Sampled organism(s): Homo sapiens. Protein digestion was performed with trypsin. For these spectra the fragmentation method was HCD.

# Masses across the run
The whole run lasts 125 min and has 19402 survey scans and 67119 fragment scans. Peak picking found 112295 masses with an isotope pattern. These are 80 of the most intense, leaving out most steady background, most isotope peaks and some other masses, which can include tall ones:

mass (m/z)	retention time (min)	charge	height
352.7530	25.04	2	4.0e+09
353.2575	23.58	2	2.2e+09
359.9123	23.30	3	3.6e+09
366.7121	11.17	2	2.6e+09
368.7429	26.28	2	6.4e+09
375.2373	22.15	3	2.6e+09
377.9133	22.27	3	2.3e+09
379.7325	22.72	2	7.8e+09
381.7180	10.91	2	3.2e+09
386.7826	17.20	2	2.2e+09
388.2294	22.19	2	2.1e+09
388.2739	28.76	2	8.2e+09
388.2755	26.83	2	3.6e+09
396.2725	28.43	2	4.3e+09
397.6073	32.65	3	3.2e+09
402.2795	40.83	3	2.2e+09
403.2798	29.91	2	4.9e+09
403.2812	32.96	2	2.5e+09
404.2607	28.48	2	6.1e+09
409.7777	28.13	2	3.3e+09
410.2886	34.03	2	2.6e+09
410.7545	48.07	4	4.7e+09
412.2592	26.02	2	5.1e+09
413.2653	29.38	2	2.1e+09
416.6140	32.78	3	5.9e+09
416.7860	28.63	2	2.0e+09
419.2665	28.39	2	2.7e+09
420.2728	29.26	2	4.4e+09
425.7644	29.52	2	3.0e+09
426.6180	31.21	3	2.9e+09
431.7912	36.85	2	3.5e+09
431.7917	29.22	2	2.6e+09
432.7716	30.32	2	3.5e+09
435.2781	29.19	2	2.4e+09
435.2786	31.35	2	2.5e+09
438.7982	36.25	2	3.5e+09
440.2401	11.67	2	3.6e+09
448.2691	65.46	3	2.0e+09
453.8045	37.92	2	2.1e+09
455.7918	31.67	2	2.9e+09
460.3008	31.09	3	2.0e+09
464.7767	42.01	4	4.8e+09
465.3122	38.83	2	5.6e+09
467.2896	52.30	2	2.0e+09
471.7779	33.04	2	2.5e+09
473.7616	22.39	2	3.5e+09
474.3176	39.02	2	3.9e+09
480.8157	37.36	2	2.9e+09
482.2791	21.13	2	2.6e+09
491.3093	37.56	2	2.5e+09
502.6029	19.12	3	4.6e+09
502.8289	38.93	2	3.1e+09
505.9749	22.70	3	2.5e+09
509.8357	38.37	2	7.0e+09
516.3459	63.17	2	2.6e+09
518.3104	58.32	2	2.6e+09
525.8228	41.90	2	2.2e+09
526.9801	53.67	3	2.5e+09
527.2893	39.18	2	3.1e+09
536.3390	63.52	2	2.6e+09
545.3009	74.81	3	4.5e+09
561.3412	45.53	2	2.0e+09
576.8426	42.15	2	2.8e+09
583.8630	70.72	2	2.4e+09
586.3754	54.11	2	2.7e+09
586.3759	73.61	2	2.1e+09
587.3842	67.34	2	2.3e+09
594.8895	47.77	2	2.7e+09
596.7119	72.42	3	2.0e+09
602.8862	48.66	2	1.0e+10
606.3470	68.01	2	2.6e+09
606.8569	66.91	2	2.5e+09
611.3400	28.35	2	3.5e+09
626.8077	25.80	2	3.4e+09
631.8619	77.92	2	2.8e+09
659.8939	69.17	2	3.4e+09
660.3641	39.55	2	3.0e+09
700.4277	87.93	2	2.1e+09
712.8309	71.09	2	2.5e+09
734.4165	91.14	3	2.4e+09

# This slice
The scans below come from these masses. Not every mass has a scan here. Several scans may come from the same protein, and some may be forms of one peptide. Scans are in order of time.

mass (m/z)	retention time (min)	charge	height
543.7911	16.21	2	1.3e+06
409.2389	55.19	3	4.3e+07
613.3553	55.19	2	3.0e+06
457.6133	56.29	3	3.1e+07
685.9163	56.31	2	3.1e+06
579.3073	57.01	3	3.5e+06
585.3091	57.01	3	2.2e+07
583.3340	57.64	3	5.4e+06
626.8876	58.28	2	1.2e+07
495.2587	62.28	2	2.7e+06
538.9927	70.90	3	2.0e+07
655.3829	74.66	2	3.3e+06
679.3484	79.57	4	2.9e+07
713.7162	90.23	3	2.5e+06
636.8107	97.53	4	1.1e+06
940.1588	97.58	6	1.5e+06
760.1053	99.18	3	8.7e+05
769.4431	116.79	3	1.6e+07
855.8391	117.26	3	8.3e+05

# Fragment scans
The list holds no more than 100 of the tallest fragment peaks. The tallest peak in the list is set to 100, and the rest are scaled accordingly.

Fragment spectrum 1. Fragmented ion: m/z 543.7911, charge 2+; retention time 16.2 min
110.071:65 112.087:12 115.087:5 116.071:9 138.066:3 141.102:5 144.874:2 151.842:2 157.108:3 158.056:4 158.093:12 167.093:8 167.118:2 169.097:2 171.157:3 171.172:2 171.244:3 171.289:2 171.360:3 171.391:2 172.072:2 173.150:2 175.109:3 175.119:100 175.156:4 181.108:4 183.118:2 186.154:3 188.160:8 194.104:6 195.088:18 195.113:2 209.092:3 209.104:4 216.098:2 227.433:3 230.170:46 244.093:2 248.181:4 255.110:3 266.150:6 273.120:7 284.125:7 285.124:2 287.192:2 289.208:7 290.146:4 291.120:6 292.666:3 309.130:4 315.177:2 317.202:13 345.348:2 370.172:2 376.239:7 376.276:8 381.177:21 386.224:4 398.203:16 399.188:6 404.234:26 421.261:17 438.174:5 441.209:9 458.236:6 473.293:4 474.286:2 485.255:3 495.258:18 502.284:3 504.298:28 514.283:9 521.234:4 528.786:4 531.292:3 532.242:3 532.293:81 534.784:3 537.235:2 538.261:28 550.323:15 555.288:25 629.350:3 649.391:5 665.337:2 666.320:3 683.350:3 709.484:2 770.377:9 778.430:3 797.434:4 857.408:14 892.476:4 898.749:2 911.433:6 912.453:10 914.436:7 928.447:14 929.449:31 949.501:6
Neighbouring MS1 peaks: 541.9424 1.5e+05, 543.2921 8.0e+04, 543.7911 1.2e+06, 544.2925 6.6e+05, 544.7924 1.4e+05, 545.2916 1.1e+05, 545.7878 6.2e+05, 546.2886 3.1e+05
Top hit: [TMT6plex]-SSQPPADR - 99%
Protein: Cleavage and polyadenylation specificity factor subunit 1 (CPSF1, Q10570)
Identified fragments:
immonium R-NH3	112.087
PA-CO internal	141.102
y1-H2O	157.108
y1-NH3	158.093
PP-CO internal	167.118
PA internal	169.097
y1	175.119
PP internal	195.113
SQ internal	216.098
cleaved tag	230.170
PPA internal	266.150
y2-NH3	273.120
PAD internal	284.125
a1	289.208
y2	290.146
b1	317.202
a2	376.239
PPAD internal	381.177
b2-H2O	386.224
b2	404.234
y4-NH3	441.209
y4	458.236
a3	504.298
b3-H2O	514.283
b3	532.293
prec-H2O 2+	534.784
y5-NH3	538.261
y5	555.288
b4	629.350
y6-H2O	665.337
y6-NH3	666.320
y6	683.350
y7	770.377
b6	797.434

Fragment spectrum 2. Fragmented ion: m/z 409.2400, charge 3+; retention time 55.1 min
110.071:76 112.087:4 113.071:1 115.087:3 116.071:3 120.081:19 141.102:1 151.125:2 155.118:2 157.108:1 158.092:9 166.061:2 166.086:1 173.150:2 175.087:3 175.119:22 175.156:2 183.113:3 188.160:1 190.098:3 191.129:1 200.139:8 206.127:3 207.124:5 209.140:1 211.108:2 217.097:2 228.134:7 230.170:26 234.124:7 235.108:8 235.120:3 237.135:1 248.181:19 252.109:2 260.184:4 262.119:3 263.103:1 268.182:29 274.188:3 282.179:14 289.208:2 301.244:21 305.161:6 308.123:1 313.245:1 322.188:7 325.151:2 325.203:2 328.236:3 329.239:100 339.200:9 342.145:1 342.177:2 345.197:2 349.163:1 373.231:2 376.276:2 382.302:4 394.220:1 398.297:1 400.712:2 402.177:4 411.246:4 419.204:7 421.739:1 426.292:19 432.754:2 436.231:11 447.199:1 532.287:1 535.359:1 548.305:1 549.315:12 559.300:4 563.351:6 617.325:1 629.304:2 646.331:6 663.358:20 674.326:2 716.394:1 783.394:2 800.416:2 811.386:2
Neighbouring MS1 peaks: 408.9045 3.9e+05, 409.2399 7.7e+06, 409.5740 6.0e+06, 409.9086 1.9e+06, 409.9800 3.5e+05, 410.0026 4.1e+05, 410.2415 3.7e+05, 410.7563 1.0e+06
Top hit: [TMT6plex]-VPHNINFR - 99%
Protein: Cleavage and polyadenylation specificity factor subunit 1 (CPSF1, Q10570)
Identified fragments:
immonium H	110.071
immonium R-NH3	112.087
immonium F	120.081
y1-H2O	157.108
y1-NH3	158.092
y1	175.119
NI-CO internal	200.139
PH-CO internal	207.124
NI internal	228.134
cleaved tag	230.170
NF-CO internal	234.124
PH internal	235.120
HN internal	252.109
NF internal	262.119
b3 2+	282.179
a1	301.244
y2-NH3	305.161
y2	322.188
b1	329.239
b4 2+	339.200
NIN internal	342.177
PHN internal	349.163
a2	398.297
y6 2+	400.712
y3-NH3	419.204
b2	426.292
y3	436.231
y4-NH3	532.287
a3	535.359
y4	549.315
b3	563.351
y5-NH3	646.331
y5	663.358
y6-NH3	783.394
y6	800.416

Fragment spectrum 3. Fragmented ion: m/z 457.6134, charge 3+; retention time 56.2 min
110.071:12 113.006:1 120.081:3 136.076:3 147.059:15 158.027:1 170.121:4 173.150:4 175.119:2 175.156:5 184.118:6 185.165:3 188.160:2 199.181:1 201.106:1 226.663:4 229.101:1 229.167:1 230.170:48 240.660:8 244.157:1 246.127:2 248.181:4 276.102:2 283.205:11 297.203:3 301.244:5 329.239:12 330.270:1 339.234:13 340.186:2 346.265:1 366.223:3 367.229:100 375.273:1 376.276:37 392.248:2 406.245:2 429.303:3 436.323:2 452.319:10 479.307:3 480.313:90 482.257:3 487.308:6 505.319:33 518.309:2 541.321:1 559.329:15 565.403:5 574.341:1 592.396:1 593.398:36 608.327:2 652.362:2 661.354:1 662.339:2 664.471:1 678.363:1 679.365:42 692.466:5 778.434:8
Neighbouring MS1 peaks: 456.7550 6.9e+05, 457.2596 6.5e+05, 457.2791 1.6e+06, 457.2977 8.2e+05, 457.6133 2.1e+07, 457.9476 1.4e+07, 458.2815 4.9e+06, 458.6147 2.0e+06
Top hit: [+229.1629]-HLLVC[+71.0371]EK[+229.1629] - 90%
Protein: Ribonuclease P protein subunit p40 (RPP40, O75818)
Identified fragments:
immonium H	110.071
b1 2+	184.118
cleaved tag	230.170
b2 2+	240.660
y2-H2O 2+	244.157
b3 2+	297.203
a1	339.234
y3 2+	340.186
b1	367.229
y1	376.276
a2	452.319
b2	480.313
y2-H2O	487.308
y2	505.319
a3	565.403
b3	593.398
y3-H2O	661.354
y3-NH3	662.339
a4	664.471
y3	679.365
b4	692.466
y4	778.434

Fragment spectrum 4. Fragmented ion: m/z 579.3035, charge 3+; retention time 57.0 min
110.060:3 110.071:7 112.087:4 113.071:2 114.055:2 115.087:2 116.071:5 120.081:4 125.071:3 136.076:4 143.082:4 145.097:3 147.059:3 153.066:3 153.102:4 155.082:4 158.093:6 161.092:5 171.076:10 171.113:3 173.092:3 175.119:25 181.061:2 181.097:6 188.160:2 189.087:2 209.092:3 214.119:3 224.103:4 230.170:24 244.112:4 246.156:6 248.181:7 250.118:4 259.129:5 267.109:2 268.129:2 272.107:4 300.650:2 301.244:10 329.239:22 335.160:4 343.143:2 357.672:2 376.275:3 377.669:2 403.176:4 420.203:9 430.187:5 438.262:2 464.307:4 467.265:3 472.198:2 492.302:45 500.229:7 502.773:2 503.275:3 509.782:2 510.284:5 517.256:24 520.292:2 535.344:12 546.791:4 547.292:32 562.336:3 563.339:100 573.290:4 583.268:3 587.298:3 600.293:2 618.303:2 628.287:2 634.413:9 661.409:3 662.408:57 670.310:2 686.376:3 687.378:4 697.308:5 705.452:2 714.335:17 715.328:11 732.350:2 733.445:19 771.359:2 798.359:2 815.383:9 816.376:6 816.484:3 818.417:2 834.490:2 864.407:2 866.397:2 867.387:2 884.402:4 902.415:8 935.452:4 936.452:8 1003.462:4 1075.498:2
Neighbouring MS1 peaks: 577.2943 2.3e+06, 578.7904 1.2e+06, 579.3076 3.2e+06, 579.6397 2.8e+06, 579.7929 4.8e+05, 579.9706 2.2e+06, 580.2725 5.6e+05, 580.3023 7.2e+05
Top hit: no peptide assigned

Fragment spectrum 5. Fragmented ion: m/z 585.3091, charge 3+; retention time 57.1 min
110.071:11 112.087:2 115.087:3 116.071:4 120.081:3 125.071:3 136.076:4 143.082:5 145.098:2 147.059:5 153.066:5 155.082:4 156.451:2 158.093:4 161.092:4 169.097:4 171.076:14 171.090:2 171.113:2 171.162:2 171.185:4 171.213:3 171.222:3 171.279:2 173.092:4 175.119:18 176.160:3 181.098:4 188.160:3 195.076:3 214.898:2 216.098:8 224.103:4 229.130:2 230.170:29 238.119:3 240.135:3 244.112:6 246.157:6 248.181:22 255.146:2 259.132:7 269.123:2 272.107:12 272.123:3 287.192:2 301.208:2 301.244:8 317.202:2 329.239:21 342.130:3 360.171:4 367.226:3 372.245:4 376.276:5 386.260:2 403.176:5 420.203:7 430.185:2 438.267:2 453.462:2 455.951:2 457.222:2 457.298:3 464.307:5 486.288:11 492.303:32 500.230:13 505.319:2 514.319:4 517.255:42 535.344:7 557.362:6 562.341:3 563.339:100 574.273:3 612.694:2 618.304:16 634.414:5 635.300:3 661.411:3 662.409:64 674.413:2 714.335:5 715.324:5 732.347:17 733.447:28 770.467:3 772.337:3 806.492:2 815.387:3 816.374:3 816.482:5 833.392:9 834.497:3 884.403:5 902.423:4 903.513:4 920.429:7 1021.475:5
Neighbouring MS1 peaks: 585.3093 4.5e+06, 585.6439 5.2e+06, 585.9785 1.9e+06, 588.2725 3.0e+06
Top hit: [+229.1629]-VYAVATSTNTPC[+71.0371]AR - 90%
Protein: Cleavage and polyadenylation specificity factor subunit 1 (CPSF1, Q10570)
Identified fragments:
immonium R-NH3	112.087
immonium Y	136.076
AT-CO internal	145.098
AT-H2O internal	155.082
y1-NH3	158.093
AV internal	171.113
AT internal	173.092
y1	175.119
TN internal	216.098
y2-NH3	229.130
cleaved tag	230.170
PC[+71.0371]-CO internal	244.112
y2	246.157
y4 2+	259.132
PC[+71.0371] internal	272.107
a1	301.244
b1	329.239
y3-NH3	403.176
y3	420.203
a2	464.307
b2	492.303
y4-NH3	500.230
y4	517.255
a3	535.344
b3	563.339
y5	618.304
a4	634.414
b4	662.409
y6-H2O	714.335
y6-NH3	715.324
y6	732.347
b5	733.447
y7-H2O	815.387
y7-NH3	816.374
b6-H2O	816.482
y7	833.392
b6	834.497
y8-H2O	902.423
b7-H2O	903.513
y8	920.429
y9	1021.475

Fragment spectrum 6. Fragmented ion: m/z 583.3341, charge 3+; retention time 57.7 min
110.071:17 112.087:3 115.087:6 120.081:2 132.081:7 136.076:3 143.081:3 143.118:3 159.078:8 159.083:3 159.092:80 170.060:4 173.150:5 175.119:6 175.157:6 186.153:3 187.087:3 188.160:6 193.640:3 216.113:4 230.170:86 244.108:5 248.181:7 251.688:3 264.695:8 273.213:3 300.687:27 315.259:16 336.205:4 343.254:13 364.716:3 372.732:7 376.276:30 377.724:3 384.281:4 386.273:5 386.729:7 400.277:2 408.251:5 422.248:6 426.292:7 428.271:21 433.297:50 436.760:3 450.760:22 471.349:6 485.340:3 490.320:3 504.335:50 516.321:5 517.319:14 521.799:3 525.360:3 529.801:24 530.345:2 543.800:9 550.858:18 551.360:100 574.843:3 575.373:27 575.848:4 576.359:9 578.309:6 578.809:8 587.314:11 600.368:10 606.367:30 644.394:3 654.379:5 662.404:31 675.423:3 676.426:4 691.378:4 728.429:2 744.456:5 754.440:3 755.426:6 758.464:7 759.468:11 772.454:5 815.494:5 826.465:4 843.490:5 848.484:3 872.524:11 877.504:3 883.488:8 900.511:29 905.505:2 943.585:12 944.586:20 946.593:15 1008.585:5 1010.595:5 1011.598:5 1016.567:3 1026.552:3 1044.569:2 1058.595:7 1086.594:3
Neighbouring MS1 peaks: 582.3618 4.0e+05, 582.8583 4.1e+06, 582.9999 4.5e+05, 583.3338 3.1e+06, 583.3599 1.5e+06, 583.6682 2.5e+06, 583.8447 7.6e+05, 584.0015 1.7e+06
Top hit: [TMT6plex]-RVDATAGWSAAGK[TMT6plex] - 99%
Protein: Cleavage and polyadenylation specificity factor subunit 1 (CPSF1, Q10570)
Identified fragments:
immonium R-NH3	112.087
AA-CO internal	115.087
AA internal	143.081
SA internal	159.078
immonium W	159.092
b1 2+	193.640
GW-CO internal	216.113
cleaved tag	230.170
GW internal	244.108
b3 2+	300.687
b4 2+	336.205
y1	376.276
b5-H2O 2+	377.724
b1	386.273
b5 2+	386.729
b6 2+	422.248
y2	433.297
b7 2+	450.760
b2	485.340
y3	504.335
b8 2+	543.800
y4	575.373
b9-H2O 2+	578.309
b9-H2O 2+ 13C	578.809
b9 2+	587.314
b3	600.368
y5-H2O	644.394
b4-NH3	654.379
y5	662.404
a5	744.456
b5-H2O	754.440
b5-NH3	755.426
b5	772.454
a6	815.494
b6-NH3	826.465
b6	843.490
y6	848.484
b7-NH3	883.488
b7	900.511
y7	905.505
a8	1058.595
b8	1086.594

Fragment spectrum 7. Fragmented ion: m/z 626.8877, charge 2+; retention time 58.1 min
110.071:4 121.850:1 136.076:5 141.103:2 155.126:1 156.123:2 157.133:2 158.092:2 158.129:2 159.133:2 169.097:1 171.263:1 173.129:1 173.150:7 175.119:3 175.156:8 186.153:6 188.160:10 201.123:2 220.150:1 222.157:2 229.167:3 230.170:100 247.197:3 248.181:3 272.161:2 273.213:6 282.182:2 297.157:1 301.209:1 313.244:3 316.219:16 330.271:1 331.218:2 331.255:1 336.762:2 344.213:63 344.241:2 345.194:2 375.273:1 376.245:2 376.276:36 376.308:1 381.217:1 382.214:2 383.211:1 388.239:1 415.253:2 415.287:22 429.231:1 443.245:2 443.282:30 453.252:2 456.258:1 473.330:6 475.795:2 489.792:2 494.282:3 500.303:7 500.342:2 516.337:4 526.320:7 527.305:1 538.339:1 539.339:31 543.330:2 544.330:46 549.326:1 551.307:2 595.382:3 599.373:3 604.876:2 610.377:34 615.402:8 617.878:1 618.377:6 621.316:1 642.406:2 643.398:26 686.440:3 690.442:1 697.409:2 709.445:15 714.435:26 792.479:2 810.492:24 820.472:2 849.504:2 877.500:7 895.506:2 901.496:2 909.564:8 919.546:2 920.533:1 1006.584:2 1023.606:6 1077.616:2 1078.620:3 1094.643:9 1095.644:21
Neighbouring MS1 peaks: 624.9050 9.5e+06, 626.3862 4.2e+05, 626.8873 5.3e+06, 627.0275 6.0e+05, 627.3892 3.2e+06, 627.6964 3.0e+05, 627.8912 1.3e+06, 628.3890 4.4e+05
Top hit: [TMT6plex]-NVTVAYK[TMT6plex] - 99%
Protein: Testis-expressed protein 264 (TEX264, Q9Y6I9)
Identified fragments:
immonium Y	136.076
VT-CO internal	173.129
VT internal	201.123
cleaved tag	230.170
TVA internal	272.161
a1	316.219
b1	344.213
y1	376.276
a2	415.287
b2	443.282
a3	516.337
b3-H2O	526.320
b3-NH3	527.305
y2	539.339
b3	544.330
y3	610.377
a4	615.402
prec-H2O 2+	617.878
prec-NH3 2+	618.377
b4	643.398
a5	686.440
b5-NH3	697.409
y4	709.445
b5	714.435
y5-H2O	792.479
y5	810.492
a6	849.504
b6	877.500
y6	909.564

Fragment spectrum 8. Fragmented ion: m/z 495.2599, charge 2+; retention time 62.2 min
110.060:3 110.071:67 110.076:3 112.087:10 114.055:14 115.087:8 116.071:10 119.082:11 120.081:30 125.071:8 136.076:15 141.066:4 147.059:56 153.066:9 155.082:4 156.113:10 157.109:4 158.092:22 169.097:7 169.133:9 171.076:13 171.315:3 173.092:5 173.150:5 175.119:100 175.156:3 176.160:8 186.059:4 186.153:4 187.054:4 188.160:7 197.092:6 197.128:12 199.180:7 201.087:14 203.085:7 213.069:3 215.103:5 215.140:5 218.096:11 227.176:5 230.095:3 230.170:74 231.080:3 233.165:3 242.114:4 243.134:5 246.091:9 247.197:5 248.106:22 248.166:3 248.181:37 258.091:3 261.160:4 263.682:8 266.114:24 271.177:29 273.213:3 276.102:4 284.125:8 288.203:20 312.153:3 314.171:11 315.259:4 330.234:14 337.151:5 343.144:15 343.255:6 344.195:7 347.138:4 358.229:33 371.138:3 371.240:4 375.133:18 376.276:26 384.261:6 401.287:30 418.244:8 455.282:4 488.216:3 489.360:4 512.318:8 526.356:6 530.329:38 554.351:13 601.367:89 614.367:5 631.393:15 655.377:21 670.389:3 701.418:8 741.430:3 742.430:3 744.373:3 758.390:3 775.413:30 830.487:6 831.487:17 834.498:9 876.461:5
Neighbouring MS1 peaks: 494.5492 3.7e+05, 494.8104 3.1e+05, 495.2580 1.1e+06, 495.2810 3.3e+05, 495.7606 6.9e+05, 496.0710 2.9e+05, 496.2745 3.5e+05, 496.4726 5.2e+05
Top hit: [+42.0106]-ATC[+71.0371]AEILR - 90%
Protein: ATP-binding cassette sub-family F member 3 (ABCF3, Q9NUQ8)
Identified fragments:
immonium R-NH3	112.087
b1	114.055
y1-H2O	157.109
y1-NH3	158.092
y1	175.119
b2-H2O	197.092
b2	215.103
y2-NH3	271.177
y2	288.203
AEI internal	314.171
TC[+71.0371]A internal	347.138
b3-H2O	371.138
C[+71.0371]AE internal	375.133
y3-NH3	384.261
y3	401.287
C[+71.0371]AEI internal	488.216
y4-H2O	512.318
y4	530.329
y5	601.367
y6-NH3	758.390
y6	775.413
y7	876.461

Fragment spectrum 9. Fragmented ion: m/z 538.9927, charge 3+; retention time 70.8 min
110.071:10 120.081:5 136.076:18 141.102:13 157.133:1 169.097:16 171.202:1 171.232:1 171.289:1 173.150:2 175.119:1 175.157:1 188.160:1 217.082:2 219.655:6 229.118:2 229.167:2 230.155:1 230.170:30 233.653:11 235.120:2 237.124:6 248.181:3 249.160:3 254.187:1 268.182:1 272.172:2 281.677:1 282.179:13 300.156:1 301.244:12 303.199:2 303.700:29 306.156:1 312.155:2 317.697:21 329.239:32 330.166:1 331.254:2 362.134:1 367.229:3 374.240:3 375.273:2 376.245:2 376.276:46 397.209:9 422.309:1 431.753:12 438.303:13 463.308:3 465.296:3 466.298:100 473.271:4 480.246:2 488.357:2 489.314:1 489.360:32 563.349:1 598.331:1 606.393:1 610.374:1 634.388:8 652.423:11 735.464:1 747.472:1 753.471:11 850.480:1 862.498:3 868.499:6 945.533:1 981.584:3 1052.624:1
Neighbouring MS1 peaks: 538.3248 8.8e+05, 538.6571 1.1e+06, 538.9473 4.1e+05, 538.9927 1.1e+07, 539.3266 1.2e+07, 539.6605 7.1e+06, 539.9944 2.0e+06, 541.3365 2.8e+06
Top hit: [TMT6plex]-VHPALDTYIK[TMT6plex] - 99%
Protein: Testis-expressed protein 264 (TEX264, Q9Y6I9)
Identified fragments:
immonium H	110.071
immonium Y	136.076
PA-CO internal	141.102
PA internal	169.097
DT internal	217.082
LD internal	229.118
cleaved tag	230.170
b2 2+	233.653
HP internal	235.120
b3 2+	282.179
ALD internal	300.156
a1	301.244
HPA internal	306.156
LDT-H2O internal	312.155
b4 2+	317.697
b1	329.239
LDT internal	330.166
b5 2+	374.240
y1	376.276
PALD internal	397.209
b6 2+	431.753
a2	438.303
b2	466.298
b7-H2O 2+	473.271
y2	489.360
b3	563.349
a4	606.393
b4	634.388
y3	652.423
y4-H2O	735.464
b5	747.472
y4	753.471
y5-H2O	850.480
b6	862.498
y5	868.499
b7-H2O	945.533
y6	981.584
y7	1052.624

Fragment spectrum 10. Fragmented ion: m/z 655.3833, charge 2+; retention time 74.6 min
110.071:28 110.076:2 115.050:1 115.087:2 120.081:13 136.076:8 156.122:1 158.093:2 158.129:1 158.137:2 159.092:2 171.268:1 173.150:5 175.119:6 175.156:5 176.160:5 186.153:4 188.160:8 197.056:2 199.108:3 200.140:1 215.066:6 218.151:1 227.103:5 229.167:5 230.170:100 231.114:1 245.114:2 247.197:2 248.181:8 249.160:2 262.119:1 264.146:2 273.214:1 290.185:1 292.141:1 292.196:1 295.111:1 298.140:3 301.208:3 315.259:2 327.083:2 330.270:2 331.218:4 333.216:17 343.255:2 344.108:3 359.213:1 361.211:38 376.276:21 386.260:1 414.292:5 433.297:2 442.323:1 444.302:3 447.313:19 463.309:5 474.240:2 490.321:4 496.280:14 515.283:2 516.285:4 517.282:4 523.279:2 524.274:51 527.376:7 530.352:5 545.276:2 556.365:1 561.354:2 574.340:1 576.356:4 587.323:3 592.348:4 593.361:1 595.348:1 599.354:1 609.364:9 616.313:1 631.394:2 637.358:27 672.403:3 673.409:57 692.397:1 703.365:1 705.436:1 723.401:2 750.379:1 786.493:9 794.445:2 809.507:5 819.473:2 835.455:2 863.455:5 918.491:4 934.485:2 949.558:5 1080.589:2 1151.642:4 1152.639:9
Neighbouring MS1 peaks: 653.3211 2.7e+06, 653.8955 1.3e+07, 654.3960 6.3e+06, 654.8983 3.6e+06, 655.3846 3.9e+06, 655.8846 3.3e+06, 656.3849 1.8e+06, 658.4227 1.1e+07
Top hit: [TMT6plex]-MYLPEAK[TMT6plex] - 99%
Protein: Cleavage and polyadenylation specificity factor subunit 1 (CPSF1, Q10570)
Identified fragments:
immonium Y	136.076
PE-CO internal	199.108
PE internal	227.103
cleaved tag	230.170
PEA internal	298.140
a1	333.216
b1	361.211
y1	376.276
y2	447.313
a2	496.280
b2	524.274
y3	576.356
a3	609.364
b3	637.358
y4	673.409
y5	786.493
a5	835.455
b5	863.455
b6	934.485
y6	949.558

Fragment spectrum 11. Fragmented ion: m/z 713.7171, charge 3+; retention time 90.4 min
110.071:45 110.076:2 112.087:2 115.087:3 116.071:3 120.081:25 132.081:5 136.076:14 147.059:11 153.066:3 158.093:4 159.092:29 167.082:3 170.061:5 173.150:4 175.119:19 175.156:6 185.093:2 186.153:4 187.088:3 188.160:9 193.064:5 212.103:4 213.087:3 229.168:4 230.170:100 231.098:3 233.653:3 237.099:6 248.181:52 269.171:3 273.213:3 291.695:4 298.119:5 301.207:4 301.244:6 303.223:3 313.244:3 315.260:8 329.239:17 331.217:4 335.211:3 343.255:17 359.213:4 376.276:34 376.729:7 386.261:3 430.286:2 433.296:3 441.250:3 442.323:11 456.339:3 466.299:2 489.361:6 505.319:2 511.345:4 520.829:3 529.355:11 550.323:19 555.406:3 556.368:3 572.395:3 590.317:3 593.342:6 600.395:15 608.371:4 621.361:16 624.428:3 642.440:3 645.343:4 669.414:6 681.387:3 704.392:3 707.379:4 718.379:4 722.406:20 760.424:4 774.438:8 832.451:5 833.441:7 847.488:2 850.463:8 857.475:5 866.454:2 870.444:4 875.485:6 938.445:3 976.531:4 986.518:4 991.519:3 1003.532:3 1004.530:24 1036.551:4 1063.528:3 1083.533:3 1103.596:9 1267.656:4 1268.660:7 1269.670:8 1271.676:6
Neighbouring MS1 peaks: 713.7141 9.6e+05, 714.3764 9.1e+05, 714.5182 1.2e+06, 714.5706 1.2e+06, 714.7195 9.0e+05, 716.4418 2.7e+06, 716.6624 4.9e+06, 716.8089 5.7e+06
Top hit: [+229.1629]-VISAC[+71.0371]TEVWQTAC[+71.0371]K[+229.1629] - 90%
Protein: F-box/WD repeat-containing protein 2 (FBXW2, Q9UKT8)
Identified fragments:
immonium W	159.092
cleaved tag	230.170
a1	301.244
b1	329.239
y1	376.276
b2	442.323
b3-H2O	511.345
b3	529.355
y2	550.323
a4	572.395
b4	600.395
y3	621.361
y4-H2O	704.392
y4	722.406
b5	774.438
y5-H2O	832.451
y5-NH3	833.441
a6	847.488
y5	850.463
b6-H2O	857.475
b6	875.485
a7	976.531
b7-H2O	986.518
b7	1004.530
y6	1036.551
b8	1103.596
b9-H2O	1271.676

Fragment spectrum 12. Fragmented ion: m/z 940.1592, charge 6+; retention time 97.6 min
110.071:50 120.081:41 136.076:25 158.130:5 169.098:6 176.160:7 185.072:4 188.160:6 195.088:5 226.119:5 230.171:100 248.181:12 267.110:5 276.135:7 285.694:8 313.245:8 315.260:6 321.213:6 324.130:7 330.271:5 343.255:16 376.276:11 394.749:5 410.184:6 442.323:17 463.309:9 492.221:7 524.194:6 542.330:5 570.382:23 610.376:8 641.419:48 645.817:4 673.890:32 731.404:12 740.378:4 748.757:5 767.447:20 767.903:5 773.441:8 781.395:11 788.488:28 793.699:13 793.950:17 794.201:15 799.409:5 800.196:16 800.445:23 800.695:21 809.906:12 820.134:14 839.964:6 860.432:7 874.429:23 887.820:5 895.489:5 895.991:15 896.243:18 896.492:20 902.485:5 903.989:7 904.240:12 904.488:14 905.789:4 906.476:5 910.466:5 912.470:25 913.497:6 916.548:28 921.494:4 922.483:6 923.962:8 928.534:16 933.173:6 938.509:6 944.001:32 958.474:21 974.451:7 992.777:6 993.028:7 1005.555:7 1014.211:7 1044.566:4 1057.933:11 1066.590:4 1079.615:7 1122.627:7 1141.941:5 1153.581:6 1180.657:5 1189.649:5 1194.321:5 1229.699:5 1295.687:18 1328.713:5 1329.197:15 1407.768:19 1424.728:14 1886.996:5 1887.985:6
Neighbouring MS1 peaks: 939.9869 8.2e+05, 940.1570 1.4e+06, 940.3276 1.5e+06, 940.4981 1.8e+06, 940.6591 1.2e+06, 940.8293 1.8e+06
Top hit: no confident match

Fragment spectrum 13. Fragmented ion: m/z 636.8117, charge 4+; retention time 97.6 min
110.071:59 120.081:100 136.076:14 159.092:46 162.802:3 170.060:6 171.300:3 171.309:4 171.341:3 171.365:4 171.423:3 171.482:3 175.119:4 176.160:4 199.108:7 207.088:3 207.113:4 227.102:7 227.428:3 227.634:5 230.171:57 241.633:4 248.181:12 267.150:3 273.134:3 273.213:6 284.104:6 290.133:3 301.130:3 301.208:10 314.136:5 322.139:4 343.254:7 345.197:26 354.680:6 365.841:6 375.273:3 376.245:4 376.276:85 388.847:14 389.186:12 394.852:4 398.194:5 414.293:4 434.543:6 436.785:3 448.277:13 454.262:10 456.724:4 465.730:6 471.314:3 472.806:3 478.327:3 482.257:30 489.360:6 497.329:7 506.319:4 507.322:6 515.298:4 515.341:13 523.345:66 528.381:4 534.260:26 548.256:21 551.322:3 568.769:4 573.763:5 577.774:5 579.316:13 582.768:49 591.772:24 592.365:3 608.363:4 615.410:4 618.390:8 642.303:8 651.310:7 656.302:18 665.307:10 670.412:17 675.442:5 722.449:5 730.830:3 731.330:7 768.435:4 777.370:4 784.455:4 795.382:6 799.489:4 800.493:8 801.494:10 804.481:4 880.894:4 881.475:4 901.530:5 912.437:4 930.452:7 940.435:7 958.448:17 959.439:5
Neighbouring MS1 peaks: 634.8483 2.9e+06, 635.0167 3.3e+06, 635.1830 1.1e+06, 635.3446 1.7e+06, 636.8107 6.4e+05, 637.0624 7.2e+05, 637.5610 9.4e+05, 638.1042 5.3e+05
Top hit: [TMT6plex]-DHPESYHSFMWNNFFK[TMT6plex] - 99%
Protein: Glucosamine-6-phosphate deaminase 1 (GNPDA1, P46926)
Identified fragments:
immonium H	110.071
immonium F	120.081
immonium Y	136.076
immonium W	159.092
PE-CO internal	199.108
PE internal	227.102
cleaved tag	230.171
b2 2+	241.633
YH-CO internal	273.134
YH internal	301.130
PES internal	314.136
b1	345.197
b4 2+	354.680
b7 3+	365.841
y1	376.276
b5-H2O 2+	389.186
b8 3+	394.852
b5 2+	398.194
a2	454.262
b2	482.257
y2-NH3	506.319
y2	523.345
b7 2+	548.256
b3	579.316
b8-H2O 2+	582.768
b8 2+	591.772
b9-H2O 2+	656.302
b9 2+	665.307
y3	670.412
b10 2+	730.830
b5-H2O	777.370
y4	784.455
b5	795.382
b12 2+	880.894
y5-NH3	881.475
a6	930.452
b6-H2O	940.435
b6	958.448

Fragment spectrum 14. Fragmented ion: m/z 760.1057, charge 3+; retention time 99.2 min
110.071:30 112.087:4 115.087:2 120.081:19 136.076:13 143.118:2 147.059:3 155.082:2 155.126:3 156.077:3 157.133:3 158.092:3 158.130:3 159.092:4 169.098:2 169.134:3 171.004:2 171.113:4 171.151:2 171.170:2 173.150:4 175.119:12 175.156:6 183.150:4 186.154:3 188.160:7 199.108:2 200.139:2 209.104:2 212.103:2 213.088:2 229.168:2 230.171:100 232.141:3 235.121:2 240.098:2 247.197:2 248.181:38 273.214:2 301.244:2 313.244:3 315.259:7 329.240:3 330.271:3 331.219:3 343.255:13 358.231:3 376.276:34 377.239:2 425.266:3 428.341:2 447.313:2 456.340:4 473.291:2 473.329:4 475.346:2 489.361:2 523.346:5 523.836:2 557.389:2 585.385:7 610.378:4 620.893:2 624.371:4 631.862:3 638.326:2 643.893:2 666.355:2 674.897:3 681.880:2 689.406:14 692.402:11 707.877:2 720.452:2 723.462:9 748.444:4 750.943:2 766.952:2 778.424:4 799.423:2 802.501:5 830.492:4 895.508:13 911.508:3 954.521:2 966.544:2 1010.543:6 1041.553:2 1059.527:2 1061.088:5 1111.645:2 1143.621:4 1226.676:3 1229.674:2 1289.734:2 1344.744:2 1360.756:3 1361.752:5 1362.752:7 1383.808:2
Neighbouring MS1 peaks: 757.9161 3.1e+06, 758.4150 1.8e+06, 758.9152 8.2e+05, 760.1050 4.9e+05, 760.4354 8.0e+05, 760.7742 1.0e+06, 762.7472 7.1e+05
Top hit: [TMT6plex]-LIEYYK[TMT6plex]N[Deamidated]GDLSFK[TMT6plex] - 99%
Protein: Glucosamine-6-phosphate deaminase 1 (GNPDA1, P46926)
Identified fragments:
immonium F	120.081
immonium Y	136.076
cleaved tag	230.171
a1	315.259
b1	343.255
y1	376.276
a2	428.341
b2	456.340
y2	523.346
a3	557.389
b3	585.385
y3	610.378
b7 2+	692.402
a4	720.452
y4	723.462
b4	748.444
b9 2+	778.424
YYK[TMT6plex]N[Deamidated] internal	799.423
y6	895.508
b5	911.508
y7	1010.543
b7	1383.808

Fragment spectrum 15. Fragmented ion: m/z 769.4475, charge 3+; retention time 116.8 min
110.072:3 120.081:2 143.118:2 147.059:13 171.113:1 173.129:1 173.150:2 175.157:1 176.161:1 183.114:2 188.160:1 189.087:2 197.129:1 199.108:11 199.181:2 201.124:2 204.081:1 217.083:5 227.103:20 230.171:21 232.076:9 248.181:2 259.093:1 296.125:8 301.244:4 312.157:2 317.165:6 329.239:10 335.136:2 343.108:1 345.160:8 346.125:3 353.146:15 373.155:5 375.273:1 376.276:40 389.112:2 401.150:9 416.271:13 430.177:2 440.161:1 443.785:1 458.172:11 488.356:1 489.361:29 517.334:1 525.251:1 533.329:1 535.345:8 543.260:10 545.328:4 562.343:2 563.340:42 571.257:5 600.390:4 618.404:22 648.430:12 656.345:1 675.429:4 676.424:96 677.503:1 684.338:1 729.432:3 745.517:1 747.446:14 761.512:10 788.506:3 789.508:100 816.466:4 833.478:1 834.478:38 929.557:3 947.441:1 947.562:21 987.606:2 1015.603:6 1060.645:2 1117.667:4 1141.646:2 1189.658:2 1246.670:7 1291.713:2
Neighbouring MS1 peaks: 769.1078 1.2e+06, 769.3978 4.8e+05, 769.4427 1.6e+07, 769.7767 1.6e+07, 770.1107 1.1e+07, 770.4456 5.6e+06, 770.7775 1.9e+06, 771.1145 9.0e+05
Top hit: [+229.1629]-VSFLIPEC[+71.0371]GILSEELK[+229.1629] - 90%
Protein: Ribonuclease P protein subunit p40 (RPP40, O75818)
Identified fragments:
immonium F	120.081
GI-CO internal	143.118
GI internal	171.113
LS-CO internal	173.129
LS-H2O internal	183.114
SE-CO internal	189.087
PE-CO internal	199.108
LS internal	201.124
C[+71.0371]G-CO internal	204.081
SE internal	217.083
PE internal	227.103
cleaved tag	230.171
C[+71.0371]G internal	232.076
EE internal	259.093
a1	301.244
b1	329.239
C[+71.0371]GI internal	345.160
SEE internal	346.125
y1	376.276
PEC[+71.0371] internal	401.150
b2	416.271
PEC[+71.0371]G internal	458.172
y2	489.361
a3	535.345
b3-H2O	545.328
b3	563.340
PEC[+71.0371]GI internal	571.257
y3-H2O	600.390
y3	618.404
a4	648.430
b4	676.424
PEC[+71.0371]GIL internal	684.338
y4-H2O	729.432
y4	747.446
a5	761.512
b5	789.508
y5-H2O	816.466
y5	834.478
y6-H2O	929.557
y6	947.562
a7	987.606
b7	1015.603
y7	1060.645
y8	1117.667
b8	1189.658
b9	1246.670
y9	1291.713

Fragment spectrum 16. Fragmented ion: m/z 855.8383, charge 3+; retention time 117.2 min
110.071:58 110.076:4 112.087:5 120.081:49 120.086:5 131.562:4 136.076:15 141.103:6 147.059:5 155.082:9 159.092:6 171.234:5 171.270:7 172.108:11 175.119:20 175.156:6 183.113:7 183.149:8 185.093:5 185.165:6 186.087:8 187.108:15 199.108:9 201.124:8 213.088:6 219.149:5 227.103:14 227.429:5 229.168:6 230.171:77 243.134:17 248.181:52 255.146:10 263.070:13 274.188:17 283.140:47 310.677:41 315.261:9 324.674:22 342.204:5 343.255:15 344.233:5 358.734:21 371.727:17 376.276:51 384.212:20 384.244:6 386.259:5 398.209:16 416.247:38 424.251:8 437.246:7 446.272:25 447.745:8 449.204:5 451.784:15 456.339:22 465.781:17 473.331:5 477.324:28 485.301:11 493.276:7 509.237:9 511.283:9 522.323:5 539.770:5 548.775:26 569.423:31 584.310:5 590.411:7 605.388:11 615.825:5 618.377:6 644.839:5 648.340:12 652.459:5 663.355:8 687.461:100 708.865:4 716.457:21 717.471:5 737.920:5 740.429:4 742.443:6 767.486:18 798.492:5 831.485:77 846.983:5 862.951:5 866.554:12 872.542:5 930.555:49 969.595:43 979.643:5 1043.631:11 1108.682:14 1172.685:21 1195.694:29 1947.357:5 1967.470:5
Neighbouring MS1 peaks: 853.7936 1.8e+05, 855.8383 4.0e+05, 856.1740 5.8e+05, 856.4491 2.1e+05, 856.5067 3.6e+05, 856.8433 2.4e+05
Top hit: [TMT6plex]-ILIM[Oxidation]DVIEVVPEPGQPLTK[TMT6plex] - 99%
Protein: Cleavage and polyadenylation specificity factor subunit 1 (CPSF1, Q10570)
Identified fragments:
cleaved tag	230.171
PGQ internal	283.140
a1	315.261
VIE internal	342.204
b1	343.255
y4 2+	344.233
y1	376.276
b2	456.339
y2	477.324
y7 2+	485.301
PGQPL internal	493.276
PEPGQ internal	509.237
b3	569.423
y3	590.411
b4-CH4SO	652.459
y4	687.461
b4	716.457
b5-CH4SO	767.486
y5-NH3	798.492
b5	831.485
b6-CH4SO	866.554
y6	872.542
b6	930.555
y7	969.595
b7-CH4SO	979.643
b7	1043.631
b8-CH4SO	1108.682
b8	1172.685
y9	1195.694

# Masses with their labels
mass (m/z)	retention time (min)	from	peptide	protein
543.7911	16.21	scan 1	[TMT6plex]-SSQPPADR	CPSF1
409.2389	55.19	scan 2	[TMT6plex]-VPHNINFR	CPSF1
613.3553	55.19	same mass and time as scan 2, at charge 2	[TMT6plex]-VPHNINFR	CPSF1
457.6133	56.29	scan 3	[+229.1629]-HLLVC[+71.0371]EK[+229.1629]	RPP40
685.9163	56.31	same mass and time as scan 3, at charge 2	[+229.1629]-HLLVC[+71.0371]EK[+229.1629]	RPP40
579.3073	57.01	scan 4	unknown	-
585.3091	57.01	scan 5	[+229.1629]-VYAVATSTNTPC[+71.0371]AR	CPSF1
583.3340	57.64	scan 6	[TMT6plex]-RVDATAGWSAAGK[TMT6plex]	CPSF1
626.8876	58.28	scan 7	[TMT6plex]-NVTVAYK[TMT6plex]	TEX264
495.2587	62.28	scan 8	[+42.0106]-ATC[+71.0371]AEILR	ABCF3
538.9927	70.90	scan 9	[TMT6plex]-VHPALDTYIK[TMT6plex]	TEX264
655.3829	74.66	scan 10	[TMT6plex]-MYLPEAK[TMT6plex]	CPSF1
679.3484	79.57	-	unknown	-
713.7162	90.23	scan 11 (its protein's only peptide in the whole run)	[+229.1629]-VISAC[+71.0371]TEVWQTAC[+71.0371]K[+229.1629]	FBXW2 (rests on one peptide)
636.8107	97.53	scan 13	[TMT6plex]-DHPESYHSFMWNNFFK[TMT6plex]	GNPDA1
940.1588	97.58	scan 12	unknown	-
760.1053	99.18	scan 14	[TMT6plex]-LIEYYK[TMT6plex]N[Deamidated]GDLSFK[TMT6plex]	GNPDA1
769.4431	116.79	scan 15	[+229.1629]-VSFLIPEC[+71.0371]GILSEELK[+229.1629]	RPP40
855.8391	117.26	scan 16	[TMT6plex]-ILIM[Oxidation]DVIEVVPEPGQPLTK[TMT6plex]	CPSF1

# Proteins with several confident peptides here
- Scans 1, 2, 5, 6, 10 and 16: 6 peptides of Cleavage and polyadenylation specificity factor subunit 1 (CPSF1, Q10570). These scans cover residues 423-435, 765-772, 895-902, 1033-1046, 1139-1157 and 1282-1288 of its 1443 residues.
- Scans 3 and 15: 2 peptides of Ribonuclease P protein subunit p40 (RPP40, O75818). These scans cover residues 13-19 and 42-57 of its 363 residues.
- Scans 7 and 9: 2 peptides of Testis-expressed protein 264 (TEX264, Q9Y6I9). These scans cover residues 45-51 and 151-160 of its 313 residues.
- Scans 13 and 14: 2 peptides of Glucosamine-6-phosphate deaminase 1 (GNPDA1, P46926). These scans cover residues 52-64 and 80-95 of its 289 residues.